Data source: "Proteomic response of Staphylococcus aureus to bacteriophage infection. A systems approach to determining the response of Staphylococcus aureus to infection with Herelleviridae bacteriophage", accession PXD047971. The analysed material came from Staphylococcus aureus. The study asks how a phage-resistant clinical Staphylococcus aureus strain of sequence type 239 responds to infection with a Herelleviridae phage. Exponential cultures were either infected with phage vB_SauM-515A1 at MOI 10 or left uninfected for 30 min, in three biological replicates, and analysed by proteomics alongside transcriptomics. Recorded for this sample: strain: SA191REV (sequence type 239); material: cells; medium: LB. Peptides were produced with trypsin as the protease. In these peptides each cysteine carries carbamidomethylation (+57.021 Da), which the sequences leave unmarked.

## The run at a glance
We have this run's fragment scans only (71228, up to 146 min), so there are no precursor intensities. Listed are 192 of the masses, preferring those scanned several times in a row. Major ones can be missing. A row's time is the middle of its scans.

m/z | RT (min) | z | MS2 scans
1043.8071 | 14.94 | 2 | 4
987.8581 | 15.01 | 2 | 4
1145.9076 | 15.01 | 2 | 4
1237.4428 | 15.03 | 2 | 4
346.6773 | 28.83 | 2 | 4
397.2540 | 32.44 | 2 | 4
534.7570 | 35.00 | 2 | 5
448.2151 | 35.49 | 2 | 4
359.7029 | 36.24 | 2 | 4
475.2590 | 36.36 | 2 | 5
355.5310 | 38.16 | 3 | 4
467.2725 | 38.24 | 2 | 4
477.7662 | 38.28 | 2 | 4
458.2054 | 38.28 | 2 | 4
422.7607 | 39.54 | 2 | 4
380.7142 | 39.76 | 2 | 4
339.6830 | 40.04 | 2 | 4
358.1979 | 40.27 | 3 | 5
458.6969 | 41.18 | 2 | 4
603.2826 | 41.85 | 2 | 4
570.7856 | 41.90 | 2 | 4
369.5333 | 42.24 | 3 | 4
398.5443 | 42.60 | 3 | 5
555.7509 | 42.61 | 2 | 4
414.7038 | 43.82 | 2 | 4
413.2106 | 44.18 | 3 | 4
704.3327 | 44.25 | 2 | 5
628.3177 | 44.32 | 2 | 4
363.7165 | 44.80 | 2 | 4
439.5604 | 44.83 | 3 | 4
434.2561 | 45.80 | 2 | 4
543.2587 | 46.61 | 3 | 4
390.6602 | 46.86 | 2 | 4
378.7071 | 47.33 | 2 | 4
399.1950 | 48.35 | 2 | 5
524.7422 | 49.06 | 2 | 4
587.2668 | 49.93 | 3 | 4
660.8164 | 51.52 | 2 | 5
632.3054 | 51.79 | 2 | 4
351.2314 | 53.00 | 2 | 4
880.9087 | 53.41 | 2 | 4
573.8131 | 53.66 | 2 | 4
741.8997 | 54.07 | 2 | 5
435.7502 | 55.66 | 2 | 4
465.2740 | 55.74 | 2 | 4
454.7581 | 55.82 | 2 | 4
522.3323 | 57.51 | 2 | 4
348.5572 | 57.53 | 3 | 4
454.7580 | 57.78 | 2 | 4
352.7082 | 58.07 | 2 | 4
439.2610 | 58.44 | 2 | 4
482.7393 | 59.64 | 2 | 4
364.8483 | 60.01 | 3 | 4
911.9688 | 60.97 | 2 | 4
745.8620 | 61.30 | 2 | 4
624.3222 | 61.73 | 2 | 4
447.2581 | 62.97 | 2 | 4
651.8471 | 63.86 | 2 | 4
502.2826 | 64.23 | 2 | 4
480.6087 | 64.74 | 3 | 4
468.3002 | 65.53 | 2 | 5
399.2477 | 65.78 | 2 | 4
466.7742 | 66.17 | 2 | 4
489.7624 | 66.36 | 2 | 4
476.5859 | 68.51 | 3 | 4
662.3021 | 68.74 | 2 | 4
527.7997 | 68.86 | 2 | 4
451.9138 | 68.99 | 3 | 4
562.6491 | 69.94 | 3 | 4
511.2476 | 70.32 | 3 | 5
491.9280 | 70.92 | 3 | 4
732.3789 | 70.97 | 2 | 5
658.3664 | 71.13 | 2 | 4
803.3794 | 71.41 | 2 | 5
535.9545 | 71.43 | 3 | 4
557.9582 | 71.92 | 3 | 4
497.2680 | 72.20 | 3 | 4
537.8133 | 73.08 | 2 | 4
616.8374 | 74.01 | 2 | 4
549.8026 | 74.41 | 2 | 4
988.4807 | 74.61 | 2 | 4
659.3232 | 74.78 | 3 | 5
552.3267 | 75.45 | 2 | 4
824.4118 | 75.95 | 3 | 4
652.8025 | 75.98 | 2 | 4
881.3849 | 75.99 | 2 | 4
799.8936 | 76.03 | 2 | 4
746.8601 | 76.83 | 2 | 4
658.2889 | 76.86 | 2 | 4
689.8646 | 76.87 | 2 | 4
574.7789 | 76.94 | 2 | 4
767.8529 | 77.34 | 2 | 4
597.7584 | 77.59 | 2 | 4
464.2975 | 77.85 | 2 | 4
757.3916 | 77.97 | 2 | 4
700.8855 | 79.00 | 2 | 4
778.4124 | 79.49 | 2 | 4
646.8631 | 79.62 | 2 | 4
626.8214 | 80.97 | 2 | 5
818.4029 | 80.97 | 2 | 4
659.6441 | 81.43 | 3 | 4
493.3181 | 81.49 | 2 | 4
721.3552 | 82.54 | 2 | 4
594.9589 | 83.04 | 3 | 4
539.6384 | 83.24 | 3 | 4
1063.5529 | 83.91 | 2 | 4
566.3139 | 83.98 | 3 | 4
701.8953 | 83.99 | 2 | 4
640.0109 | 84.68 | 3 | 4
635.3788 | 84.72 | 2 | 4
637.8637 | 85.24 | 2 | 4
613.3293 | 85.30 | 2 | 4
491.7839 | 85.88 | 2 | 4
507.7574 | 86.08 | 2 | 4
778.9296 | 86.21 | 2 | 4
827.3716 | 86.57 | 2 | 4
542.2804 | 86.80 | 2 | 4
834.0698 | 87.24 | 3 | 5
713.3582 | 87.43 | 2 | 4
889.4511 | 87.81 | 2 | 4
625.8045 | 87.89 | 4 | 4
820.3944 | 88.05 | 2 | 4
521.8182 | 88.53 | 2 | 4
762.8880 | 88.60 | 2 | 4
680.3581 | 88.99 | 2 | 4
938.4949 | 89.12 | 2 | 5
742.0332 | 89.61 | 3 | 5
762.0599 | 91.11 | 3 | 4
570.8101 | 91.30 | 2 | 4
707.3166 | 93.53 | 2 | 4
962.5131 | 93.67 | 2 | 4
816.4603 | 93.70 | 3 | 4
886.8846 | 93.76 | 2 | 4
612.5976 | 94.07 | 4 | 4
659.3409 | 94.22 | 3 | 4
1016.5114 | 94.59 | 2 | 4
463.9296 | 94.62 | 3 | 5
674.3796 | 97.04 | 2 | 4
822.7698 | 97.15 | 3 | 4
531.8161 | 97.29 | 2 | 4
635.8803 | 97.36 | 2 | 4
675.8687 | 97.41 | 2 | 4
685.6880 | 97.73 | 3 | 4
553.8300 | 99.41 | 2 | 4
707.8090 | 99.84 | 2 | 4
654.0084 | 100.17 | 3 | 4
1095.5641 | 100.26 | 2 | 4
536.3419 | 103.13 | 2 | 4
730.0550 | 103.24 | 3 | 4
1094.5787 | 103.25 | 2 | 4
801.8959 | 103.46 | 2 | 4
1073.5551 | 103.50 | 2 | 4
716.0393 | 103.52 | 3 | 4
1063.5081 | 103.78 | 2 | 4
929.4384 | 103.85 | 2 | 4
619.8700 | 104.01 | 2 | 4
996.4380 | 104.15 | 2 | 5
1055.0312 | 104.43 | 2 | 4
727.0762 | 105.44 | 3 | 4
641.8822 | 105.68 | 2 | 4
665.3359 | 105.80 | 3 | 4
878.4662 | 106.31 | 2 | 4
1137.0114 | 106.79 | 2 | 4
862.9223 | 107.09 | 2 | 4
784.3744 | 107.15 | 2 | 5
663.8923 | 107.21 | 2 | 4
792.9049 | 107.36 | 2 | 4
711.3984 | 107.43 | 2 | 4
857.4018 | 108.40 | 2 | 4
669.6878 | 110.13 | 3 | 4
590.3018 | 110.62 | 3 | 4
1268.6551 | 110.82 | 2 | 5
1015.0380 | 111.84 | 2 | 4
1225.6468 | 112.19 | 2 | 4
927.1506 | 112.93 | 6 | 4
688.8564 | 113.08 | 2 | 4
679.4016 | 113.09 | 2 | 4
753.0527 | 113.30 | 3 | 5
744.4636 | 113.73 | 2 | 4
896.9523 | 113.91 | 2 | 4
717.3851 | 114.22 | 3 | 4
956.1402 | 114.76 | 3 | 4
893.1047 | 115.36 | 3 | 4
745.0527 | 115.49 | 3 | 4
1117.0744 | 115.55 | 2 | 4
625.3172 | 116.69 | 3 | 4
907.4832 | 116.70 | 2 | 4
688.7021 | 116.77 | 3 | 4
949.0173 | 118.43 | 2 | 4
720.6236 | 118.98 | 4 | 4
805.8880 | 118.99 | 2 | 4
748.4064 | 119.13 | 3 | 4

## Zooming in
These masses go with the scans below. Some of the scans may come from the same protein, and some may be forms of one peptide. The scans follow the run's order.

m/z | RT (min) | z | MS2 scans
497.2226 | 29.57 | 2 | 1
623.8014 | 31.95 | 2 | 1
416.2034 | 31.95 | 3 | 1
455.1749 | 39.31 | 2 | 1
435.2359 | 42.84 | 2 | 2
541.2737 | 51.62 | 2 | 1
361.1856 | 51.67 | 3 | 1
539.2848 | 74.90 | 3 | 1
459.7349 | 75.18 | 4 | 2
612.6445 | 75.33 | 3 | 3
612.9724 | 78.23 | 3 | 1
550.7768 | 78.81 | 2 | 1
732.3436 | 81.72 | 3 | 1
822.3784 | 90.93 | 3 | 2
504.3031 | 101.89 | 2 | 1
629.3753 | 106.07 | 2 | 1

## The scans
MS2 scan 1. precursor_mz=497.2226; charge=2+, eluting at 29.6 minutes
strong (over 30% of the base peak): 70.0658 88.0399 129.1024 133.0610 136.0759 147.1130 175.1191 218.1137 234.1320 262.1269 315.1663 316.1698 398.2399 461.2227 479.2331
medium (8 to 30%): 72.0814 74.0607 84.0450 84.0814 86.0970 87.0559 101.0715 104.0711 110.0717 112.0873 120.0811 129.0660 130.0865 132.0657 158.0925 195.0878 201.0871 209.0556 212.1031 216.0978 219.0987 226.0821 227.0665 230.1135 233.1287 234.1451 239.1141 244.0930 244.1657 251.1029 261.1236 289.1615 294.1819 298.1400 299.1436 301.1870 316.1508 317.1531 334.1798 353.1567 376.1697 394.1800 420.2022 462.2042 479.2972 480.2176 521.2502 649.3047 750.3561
Assigned peaks:
mz,ion
175.1191,y1 +R
289.1615,y2 +N
420.2022,y3 +M
521.2502,y4 +T
649.3047,y5 +Q
750.3561,y6 +T
244.0930,b2 +DQ
158.0925,y1-NH3
316.1508,y5-H2O++
226.0821,b2-H2O
227.0665,b2-NH3
88.0399,a1
216.0978,a2
74.0607,immonium T
84.0450,immonium Q-NH3
87.0559,immonium N
101.0715,immonium Q
112.0873,immonium R-NH3
Candidate peptides:
  DQTQTMNR (0.99)

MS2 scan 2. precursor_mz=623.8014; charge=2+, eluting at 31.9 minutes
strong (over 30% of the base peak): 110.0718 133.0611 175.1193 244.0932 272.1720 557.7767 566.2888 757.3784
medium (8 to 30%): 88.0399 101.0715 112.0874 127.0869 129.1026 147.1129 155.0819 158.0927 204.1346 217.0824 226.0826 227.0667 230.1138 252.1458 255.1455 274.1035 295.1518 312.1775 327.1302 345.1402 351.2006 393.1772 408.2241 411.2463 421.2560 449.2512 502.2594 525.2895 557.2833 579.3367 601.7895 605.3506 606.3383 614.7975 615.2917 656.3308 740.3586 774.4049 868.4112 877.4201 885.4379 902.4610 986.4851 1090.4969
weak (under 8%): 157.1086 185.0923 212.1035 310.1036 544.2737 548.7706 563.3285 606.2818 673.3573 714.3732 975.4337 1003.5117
Against scan 1, the neutral mass is about 253.16 Da heavier. Shared peaks include scan 1's b2 and y1. Shifted by that mass: scan 1's y3 to 673.3573 (y5 here), y4 to 774.4049 (y6 here), y5 to 902.4610 (y7 here), y6 to 1003.5117 (y8 here).
Assigned peaks:
mz,ion
175.1193,y1 +R
272.1720,y2 +P
673.3573,y5 +MNR
774.4049,y6 +T
902.4610,y7 +Q
1003.5117,y8 +T
502.2594,y8++
566.2888,y9++ +Q
244.0932,b2 +DQ
345.1402,b3 +T
975.4337,b8
157.1086,y1-H2O
158.0927,y1-NH3
255.1455,y2-NH3
411.2463,y3-NH3
525.2895,y4-NH3
656.3308,y5-NH3
757.3784,y6-NH3
885.4379,y7-NH3
986.4851,y8-NH3
557.2833,y9-H2O++
557.7767,y9-NH3++
226.0826,b2-H2O
227.0667,b2-NH3
327.1302,b3-H2O
88.0399,a1
614.7975,parent-H2O++
615.2917,parent-NH3++
212.1035,QT-H2O internal
230.1138,QT internal
101.0715,immonium Q
112.0874,immonium R-NH3
Candidate peptides:
  DQTQTMNRPR (0.99)

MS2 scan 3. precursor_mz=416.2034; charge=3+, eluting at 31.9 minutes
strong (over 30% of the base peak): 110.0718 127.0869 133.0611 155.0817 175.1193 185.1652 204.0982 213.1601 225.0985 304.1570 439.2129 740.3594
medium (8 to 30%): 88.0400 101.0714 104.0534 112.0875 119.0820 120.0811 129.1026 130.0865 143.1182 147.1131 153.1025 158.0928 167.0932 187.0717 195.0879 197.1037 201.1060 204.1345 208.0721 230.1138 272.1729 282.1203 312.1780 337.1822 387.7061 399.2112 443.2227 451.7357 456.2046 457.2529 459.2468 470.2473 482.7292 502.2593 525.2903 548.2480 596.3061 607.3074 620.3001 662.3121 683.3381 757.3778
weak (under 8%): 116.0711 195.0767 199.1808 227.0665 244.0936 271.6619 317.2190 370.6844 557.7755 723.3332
The same neutral mass as scan 2, at another charge and at about the same time. Shared peaks include scan 2's b2, y1, y2 and y8++.
Assigned peaks:
mz,ion
175.1193,y1 +R
272.1729,y2 +P
271.6619,y4++ +NR
337.1822,y5++ +M
387.7061,y6++ +T
451.7357,y7++ +Q
502.2593,y8++ +T
244.0936,b2 +DQ
158.0928,y1-NH3
525.2903,y4-NH3
757.3778,y6-NH3
443.2227,y7-NH3++
557.7755,y9-NH3++
227.0665,b2-NH3
88.0400,a1
101.0714,immonium Q
104.0534,immonium M
112.0875,immonium R-NH3
Candidate peptides:
  DQTQTMNRPR (0.99)
Likely interfering peptide: GPMSHGSHFHR/3 at m/z 417.19, with b2 155.0817, y2 312.1780, y3 459.2468, y4 596.3061, y5 683.3381, y6 740.3594

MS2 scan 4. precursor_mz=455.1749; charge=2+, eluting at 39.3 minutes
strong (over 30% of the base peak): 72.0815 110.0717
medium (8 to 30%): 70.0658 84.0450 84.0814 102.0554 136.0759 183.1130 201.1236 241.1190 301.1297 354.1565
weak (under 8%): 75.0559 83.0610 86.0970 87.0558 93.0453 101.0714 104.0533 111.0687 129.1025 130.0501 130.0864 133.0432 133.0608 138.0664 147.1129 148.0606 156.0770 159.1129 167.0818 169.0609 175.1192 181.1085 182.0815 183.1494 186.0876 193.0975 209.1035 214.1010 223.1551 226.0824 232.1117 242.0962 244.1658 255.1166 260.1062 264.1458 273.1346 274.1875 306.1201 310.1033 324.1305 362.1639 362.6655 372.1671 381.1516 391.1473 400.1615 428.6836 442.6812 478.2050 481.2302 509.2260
Assigned peaks:
mz,ion
148.0606,y1 +E
260.1062,b2 +QM
391.1473,b3 +M
130.0501,y1-H2O
242.0962,b2-H2O
101.0714,a1
232.1117,a2
84.0450,immonium E-H2O
87.0558,immonium N
102.0554,immonium E
104.0533,immonium M
Candidate peptides:
  QMMQENE (0.80)

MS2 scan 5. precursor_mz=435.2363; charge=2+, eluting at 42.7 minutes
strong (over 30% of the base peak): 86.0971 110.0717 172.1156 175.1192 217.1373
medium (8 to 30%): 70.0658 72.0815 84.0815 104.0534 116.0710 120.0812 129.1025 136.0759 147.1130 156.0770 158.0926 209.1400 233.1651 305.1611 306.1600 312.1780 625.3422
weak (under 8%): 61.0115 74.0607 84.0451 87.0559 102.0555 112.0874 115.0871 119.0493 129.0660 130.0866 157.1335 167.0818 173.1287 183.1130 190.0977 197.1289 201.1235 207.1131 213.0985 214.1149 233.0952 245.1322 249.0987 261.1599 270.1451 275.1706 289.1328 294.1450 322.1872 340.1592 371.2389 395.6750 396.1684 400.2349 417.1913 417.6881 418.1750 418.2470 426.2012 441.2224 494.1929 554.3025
Assigned peaks:
mz,ion
175.1192,y1 +R
312.1780,y2 +H
441.2224,y3 +E
554.3025,y4 +I
625.3422,y5 +A
245.1322,b2 +MI
158.0926,y1-NH3
217.1373,a2
84.0451,immonium E-H2O
86.0971,immonium L/I
102.0555,immonium E
104.0534,immonium M
110.0717,immonium H
112.0874,immonium R-NH3
Candidate peptides:
  MIAIEHR (0.98)

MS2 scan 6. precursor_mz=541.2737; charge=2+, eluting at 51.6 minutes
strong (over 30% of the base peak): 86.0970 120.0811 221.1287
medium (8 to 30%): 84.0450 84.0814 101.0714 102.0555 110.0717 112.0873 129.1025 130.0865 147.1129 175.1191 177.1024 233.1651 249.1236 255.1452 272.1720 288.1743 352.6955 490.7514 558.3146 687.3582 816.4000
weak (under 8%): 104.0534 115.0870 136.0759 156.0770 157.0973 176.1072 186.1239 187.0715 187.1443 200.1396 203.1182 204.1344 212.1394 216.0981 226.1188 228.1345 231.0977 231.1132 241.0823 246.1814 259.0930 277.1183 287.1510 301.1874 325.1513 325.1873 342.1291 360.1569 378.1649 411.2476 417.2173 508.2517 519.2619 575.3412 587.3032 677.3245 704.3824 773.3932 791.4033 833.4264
Assigned peaks:
mz,ion
175.1191,y1 +R
272.1720,y2 +P
575.3412,y4 +FR
288.1743,y4++
704.3824,y5 +E
352.6955,y5++
833.4264,y6 +E
417.2173,y6++
490.7514,y7++ +F
249.1236,b2 +TF
378.1649,b3 +E
255.1452,y2-NH3
411.2476,y3-NH3
558.3146,y4-NH3
687.3582,y5-NH3
816.4000,y6-NH3
231.1132,b2-H2O
360.1569,b3-H2O
221.1287,a2
231.0977,EE-CO internal
241.0823,EE-H2O internal
259.0930,EE internal
277.1183,FE internal
84.0450,immonium E-H2O
102.0555,immonium E
112.0873,immonium R-NH3
120.0811,immonium F
Candidate peptides:
  TFEEFRPR (0.99)

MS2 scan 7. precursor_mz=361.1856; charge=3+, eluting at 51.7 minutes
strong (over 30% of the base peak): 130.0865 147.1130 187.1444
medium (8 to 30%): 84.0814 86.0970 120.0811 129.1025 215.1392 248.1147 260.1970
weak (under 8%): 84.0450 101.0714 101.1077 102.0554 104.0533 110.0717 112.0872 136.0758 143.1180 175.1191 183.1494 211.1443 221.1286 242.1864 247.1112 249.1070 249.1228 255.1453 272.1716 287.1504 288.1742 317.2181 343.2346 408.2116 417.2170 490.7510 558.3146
Same neutral mass as scan 6, at another charge and at about the same time. The peaks in common include scan 6's b2, y1, y2, y4++, y6++ and y7++.
Assigned peaks:
mz,ion
175.1191,y1 +R
272.1716,y2 +P
288.1742,y4++ +FR
417.2170,y6++ +EE
490.7510,y7++ +F
249.1228,b2 +TF
255.1453,y2-NH3
558.3146,y4-NH3
408.2116,y6-H2O++
221.1286,a2
84.0450,immonium E-H2O
102.0554,immonium E
112.0872,immonium R-NH3
120.0811,immonium F
Candidate peptides:
  TFEEFRPR (0.85)

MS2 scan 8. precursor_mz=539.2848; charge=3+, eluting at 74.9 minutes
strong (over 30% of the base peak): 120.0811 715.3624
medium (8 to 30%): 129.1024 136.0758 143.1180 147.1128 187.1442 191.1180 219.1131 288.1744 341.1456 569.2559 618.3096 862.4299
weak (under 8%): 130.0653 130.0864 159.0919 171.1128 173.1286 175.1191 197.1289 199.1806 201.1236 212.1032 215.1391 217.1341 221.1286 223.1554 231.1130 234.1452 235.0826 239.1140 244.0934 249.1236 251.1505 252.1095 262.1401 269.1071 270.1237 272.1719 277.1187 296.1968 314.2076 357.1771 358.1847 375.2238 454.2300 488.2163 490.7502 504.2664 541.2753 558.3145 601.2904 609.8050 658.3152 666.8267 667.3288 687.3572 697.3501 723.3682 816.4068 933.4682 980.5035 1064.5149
Compared with scan 7, the neutral mass is about 534.30 Da heavier. Recurring here: that scan's y1, y2, y4++ and y7++.
Assigned peaks:
mz,ion
175.1191,y1 +R
272.1719,y2 +P
288.1744,y4++ +FR
980.5035,y7 +FEE
490.7502,y7++
541.2753,y8++ +T
609.8050,y9++ +H
666.8267,y10++ +N
723.3682,y11++ +I
171.1128,b2 +GI
558.3145,y4-NH3
687.3572,y5-NH3
816.4068,y6-NH3
1064.5149,y8-NH3
601.2904,y9-NH3++
658.3152,y10-NH3++
143.1180,a2
120.0811,immonium F
667.3288,y10++ 13C
Candidate peptides:
  GIINHTFEEFRPR (0.99)

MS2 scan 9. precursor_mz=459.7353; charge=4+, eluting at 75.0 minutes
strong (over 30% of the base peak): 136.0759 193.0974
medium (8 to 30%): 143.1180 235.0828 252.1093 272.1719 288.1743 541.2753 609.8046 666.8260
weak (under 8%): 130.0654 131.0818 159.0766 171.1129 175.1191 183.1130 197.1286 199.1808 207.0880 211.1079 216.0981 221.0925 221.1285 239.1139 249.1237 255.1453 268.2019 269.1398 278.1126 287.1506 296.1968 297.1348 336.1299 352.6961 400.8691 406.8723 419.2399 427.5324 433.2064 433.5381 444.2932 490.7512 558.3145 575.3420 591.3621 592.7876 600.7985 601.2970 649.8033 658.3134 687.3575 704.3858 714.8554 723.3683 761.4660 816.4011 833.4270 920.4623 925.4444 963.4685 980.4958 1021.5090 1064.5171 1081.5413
Against scan 8, the neutral mass is about 220.08 Da heavier. Recurring here: that scan's y2, y4++, y7, y7++, y8++, y9++, y10++ and y11++.
Assigned peaks:
mz,ion
175.1191,y1 +R
272.1719,y2 +P
575.3420,y4 +FR
288.1743,y4++
704.3858,y5 +E
352.6961,y5++
833.4270,y6 +E
980.4958,y7 +F
490.7512,y7++
1081.5413,y8 +T
541.2753,y8++
609.8046,y9++ +H
406.8723,y9+++
666.8260,y10++ +N
723.3683,y11++ +I
221.0925,b2 +GY
278.1126,b3 +G
255.1453,y2-NH3
558.3145,y4-NH3
687.3575,y5-NH3
816.4011,y6-NH3
963.4685,y7-NH3
1064.5171,y8-NH3
600.7985,y9-H2O++
658.3134,y10-NH3++
714.8554,y11-NH3++
601.2970,b6-NH3
193.0974,a2
143.1180,GI-CO internal
171.1129,GI internal
221.1285,TF-CO internal
239.1139,HT internal
249.1237,TF internal
252.1093,NH internal
136.0759,immonium Y
Candidate peptides:
  GYGIINHTFEEFRPR (0.99)

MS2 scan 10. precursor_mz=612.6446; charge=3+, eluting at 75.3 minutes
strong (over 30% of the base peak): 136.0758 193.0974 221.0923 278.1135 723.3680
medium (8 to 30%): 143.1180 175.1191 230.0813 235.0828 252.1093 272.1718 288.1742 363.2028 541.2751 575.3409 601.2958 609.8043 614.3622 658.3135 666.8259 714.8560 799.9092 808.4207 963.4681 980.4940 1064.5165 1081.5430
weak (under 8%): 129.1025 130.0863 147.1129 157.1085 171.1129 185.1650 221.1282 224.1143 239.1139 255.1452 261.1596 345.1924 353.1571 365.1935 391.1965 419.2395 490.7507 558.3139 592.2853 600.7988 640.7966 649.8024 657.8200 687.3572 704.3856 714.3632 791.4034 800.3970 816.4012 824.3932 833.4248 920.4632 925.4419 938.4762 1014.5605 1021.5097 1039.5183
Same neutral mass as scan 9, at another charge and at about the same time. Recurring here: scan 9's y6, y7, y7++, y8, y8++, y9++, y10++ and y11++.
Assigned peaks:
mz,ion
175.1191,y1 +R
272.1718,y2 +P
575.3409,y4 +FR
288.1742,y4++
704.3856,y5 +E
833.4248,y6 +E
980.4940,y7 +F
490.7507,y7++
1081.5430,y8 +T
541.2751,y8++
609.8043,y9++ +H
666.8259,y10++ +N
723.3680,y11++ +I
808.4207,y13++ +GI
221.0923,b2 +GY
278.1135,b3 +G
391.1965,b4 +I
157.1085,y1-H2O
255.1452,y2-NH3
558.3139,y4-NH3
687.3572,y5-NH3
816.4012,y6-NH3
963.4681,y7-NH3
1064.5165,y8-NH3
600.7988,y9-H2O++
657.8200,y10-H2O++
658.3135,y10-NH3++
714.3632,y11-H2O++
714.8560,y11-NH3++
799.9092,y13-NH3++
601.2958,b6-NH3
193.0974,a2
363.2028,a4
143.1180,GI-CO internal
171.1129,GI internal
224.1143,NH-CO internal
239.1139,HT internal
252.1093,NH internal
353.1571,NHT internal
365.1935,INH internal
136.0758,immonium Y
Candidate peptides:
  GYGIINHTFEEFRPR (0.99)

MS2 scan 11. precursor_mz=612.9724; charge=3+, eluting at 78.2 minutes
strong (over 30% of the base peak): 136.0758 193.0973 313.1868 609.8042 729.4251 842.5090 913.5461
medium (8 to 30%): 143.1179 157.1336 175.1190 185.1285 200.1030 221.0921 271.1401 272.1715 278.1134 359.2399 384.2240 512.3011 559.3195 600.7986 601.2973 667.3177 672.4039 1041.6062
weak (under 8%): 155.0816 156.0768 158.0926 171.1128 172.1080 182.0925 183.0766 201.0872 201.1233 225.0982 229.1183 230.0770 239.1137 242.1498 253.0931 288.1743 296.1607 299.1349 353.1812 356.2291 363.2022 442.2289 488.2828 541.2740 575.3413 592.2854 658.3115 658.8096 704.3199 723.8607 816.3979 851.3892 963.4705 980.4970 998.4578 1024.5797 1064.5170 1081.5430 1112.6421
Against scan 9, the neutral mass is about 0.98 Da heavier. Recurring here: scan 9's y1, y2, y4, y4++, y7, y8, y8++ and y9++. Shifted by that mass, divided by the ion's charge: that scan's y10++ to 667.3177, y11++ to 723.8607.
Assigned peaks:
mz,ion
175.1190,y1 +R
272.1715,y2 +P
575.3413,y4 +FR
288.1743,y4++
980.4970,y7 +FEE
1081.5430,y8 +T
541.2740,y8++
609.8042,y9++ +H
667.3177,y10++ +N[Deamidated]
723.8607,y11++ +I
221.0921,b2 +GY
278.1134,b3 +G
158.0926,y1-NH3
816.3979,y6-NH3
963.4705,y7-NH3
1064.5170,y8-NH3
600.7986,y9-H2O++
658.3115,y10-H2O++
658.8096,y10-NH3++
601.2973,b6-H2O
193.0973,a2
136.0758,immonium Y
Candidate peptides:
  GYGIIN[Deamidated]HTFEEFRPR (0.99)

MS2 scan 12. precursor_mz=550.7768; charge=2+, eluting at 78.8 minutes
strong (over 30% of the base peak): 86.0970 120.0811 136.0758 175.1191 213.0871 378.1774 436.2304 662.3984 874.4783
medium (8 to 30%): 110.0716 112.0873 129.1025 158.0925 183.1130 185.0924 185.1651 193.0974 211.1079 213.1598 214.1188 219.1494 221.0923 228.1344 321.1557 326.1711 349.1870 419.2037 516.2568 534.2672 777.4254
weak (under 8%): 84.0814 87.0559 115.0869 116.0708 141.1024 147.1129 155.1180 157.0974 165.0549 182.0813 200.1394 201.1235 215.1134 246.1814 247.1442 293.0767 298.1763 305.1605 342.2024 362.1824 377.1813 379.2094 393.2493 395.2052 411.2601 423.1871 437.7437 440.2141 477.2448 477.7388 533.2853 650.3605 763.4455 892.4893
Assigned peaks:
mz,ion
147.1129,y1 +K
246.1814,y2 +V
477.2448,y8++
247.1442,b2 +FV
129.1025,y1-H2O
219.1494,a2
84.0814,immonium K-NH3
87.0559,immonium N
120.0811,immonium F
Candidate peptides:
  FVNMFTDVK (0.90)
Likely interfering peptide: INPDLIGGFR/2 at m/z 551.31, with y1 175.1191, b2 228.1344, y3 379.2094, y4 436.2304, b4 440.2141, y6 662.3984, y7 777.4254, y8 874.4783

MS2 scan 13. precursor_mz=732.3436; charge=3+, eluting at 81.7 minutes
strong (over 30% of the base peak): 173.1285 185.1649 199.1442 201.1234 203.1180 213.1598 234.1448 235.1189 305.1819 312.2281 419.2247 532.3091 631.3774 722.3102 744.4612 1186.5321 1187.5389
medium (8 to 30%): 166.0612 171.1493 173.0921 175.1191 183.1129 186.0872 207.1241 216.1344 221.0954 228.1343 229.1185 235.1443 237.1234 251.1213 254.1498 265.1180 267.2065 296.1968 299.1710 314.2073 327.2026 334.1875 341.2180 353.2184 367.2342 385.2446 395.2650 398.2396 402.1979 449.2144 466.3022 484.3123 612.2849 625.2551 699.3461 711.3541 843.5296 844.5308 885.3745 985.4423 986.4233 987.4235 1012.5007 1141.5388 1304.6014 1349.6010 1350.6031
Assigned peaks:
mz,ion
175.1191,y1 +R
612.2849,y5
711.3541,y6 +V
1012.5007,y9 +GMI
1141.5388,y10 +E
1304.6014,y11 +Y
251.1213,a2
Candidate peptides:
  FMEPGTEVYEGMIVGEHNR (0.75)

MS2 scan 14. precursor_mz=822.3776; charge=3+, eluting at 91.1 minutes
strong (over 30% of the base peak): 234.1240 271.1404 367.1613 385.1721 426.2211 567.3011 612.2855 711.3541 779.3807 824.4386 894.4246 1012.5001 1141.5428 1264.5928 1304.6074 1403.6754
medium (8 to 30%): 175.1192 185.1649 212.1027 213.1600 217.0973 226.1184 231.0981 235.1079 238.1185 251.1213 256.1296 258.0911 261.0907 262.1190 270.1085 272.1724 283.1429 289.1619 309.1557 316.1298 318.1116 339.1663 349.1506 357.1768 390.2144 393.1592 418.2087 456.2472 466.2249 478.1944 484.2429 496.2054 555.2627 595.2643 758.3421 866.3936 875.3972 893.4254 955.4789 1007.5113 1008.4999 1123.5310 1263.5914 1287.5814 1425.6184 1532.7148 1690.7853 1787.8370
Assigned peaks:
mz,ion
175.1192,y1 +R
289.1619,y2 +N
426.2211,y3 +H
555.2627,y4 +E
612.2855,y5 +G
711.3541,y6 +V
824.4386,y7 +I
955.4789,y8 +M
1012.5001,y9 +G
1141.5428,y10 +E
1304.6074,y11 +Y
1403.6754,y12 +V
1532.7148,y13 +E
1690.7853,y15 +GT
1787.8370,y16 +P
894.4246,y16++
271.1404,b3 +GVN
418.2087,b4 +F
595.2643,y5-NH3
1123.5310,y10-H2O
1287.5814,y11-NH3
758.3421,y13-NH3++
390.2144,a4
185.1649,IV-CO internal
213.1600,IV internal
231.0981,TE internal
234.1240,NF-CO internal
238.1185,PGT-H2O internal
256.1296,PGT internal
261.0907,ME internal
262.1190,NF internal
318.1116,EGM internal
385.1721,EPGT internal
393.1592,NFM internal
484.2429,PGTEV internal
Candidate peptides:
  GVNFMEPGTEVYEGMIVGEHNR (0.99)

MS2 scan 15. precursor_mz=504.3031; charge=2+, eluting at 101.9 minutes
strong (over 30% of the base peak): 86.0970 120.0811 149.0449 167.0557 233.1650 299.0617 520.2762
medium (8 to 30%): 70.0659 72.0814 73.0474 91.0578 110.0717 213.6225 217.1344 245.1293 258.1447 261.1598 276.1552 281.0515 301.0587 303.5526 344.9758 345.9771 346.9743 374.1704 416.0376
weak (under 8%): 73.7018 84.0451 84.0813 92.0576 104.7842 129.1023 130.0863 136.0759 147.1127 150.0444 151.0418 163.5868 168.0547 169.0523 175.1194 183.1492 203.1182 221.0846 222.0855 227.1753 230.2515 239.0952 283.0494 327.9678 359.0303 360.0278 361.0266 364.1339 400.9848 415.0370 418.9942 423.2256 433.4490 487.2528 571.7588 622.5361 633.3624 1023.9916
Assigned peaks:
mz,ion
147.1127,y1 +K
276.1552,y2 +E
423.2256,y3 +F
520.2762,y4 +P
633.3624,y5 +L
261.1598,b2 +IF
129.1023,y1-H2O
130.0863,y1-NH3
258.1447,y2-H2O
233.1650,a2
374.1704,PFE internal
487.2528,LPFE internal
70.0659,immonium P
84.0451,immonium E-H2O
84.0813,immonium K-NH3
86.0970,immonium L/I
120.0811,immonium F
Candidate peptides:
  IFLLPFEK with an M+1 precursor (0.99)

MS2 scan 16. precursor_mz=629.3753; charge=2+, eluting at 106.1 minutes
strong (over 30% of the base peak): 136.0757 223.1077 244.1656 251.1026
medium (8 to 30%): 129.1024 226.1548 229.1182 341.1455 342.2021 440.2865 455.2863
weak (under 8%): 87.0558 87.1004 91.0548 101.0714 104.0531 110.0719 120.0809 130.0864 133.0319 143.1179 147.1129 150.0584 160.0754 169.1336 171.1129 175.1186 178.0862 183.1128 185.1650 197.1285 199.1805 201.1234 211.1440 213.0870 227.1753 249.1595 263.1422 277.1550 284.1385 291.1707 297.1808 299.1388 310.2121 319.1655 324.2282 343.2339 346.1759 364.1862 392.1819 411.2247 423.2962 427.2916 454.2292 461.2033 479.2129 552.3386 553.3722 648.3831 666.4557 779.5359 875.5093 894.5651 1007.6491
Assigned peaks:
mz,ion
147.1129,y1 +K
244.1656,y2 +P
343.2339,y3 +V
440.2865,y4 +P
553.3722,y5 +L
666.4557,y6 +L
779.5359,y7 +I
894.5651,y8 +D
1007.6491,y9 +L
251.1026,b2 +SY
364.1862,b3 +L
479.2129,b4 +D
129.1024,y1-H2O
130.0864,y1-NH3
226.1548,y2-H2O
346.1759,b3-H2O
461.2033,b4-H2O
223.1077,a2
169.1336,PV-CO internal
197.1285,PV internal
199.1805,IL-CO internal
201.1234,LD-CO internal
211.1440,LP internal
227.1753,IL internal
229.1182,LD internal
249.1595,YL-CO internal
277.1550,YL internal
310.2121,LPV internal
324.2282,LLP internal
342.2021,LDI internal
392.1819,YLD internal
423.2962,LLPV internal
455.2863,LDIL internal
136.0757,immonium Y
Candidate peptides:
  SYLDILLPVPK (0.99)

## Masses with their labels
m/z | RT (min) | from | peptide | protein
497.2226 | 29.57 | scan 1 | DQTQTMNR | typA
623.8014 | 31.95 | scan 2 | DQTQTMNRPR | typA
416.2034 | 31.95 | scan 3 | DQTQTMNRPR | typA
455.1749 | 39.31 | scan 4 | QMMQENE (uncertain) | typA, if the peptide is right
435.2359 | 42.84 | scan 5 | MIAIEHR | Multidrug ABC transporter ATP-binding protein (A0A5S9EVK9)
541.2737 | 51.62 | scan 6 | TFEEFRPR | typA
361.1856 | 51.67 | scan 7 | TFEEFRPR | typA
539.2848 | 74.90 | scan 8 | GIINHTFEEFRPR | typA
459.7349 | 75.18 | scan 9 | GYGIINHTFEEFRPR | typA
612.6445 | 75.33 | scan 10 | GYGIINHTFEEFRPR | typA
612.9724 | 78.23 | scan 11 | GYGIIN[Deamidated]HTFEEFRPR | typA
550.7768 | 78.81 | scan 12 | FVNMFTDVK | Multidrug ABC transporter ATP-binding protein (A0A5S9EVK9)
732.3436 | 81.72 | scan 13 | FMEPGTEVYEGMIVGEHNR (uncertain) | typA, if the peptide is right
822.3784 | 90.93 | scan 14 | GVNFMEPGTEVYEGMIVGEHNR | typA
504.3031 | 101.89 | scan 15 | IFLLPFEK with an M+1 precursor | Multidrug ABC transporter ATP-binding protein (A0A5S9EVK9)
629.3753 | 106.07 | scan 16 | SYLDILLPVPK | Multidrug ABC transporter ATP-binding protein (A0A5S9EVK9)

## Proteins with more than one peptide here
- Scans 1, 2, 3, 6, 7, 8, 9, 10, 11 and 14: 6 peptides of Large ribosomal subunit assembly factor BipA (typA, A0A6A9GV69). These scans cover residues 464-478, 511-532 and 555-564 of its 615 residues. Scans 4 and 13 may belong here too.
- Scans 5, 12, 15 and 16: 4 peptides of Multidrug ABC transporter ATP-binding protein (TMSFP482_17330, A0A5S9EVK9). These scans cover residues 86-93, 218-224, 232-240 and 250-260 of its 407 residues.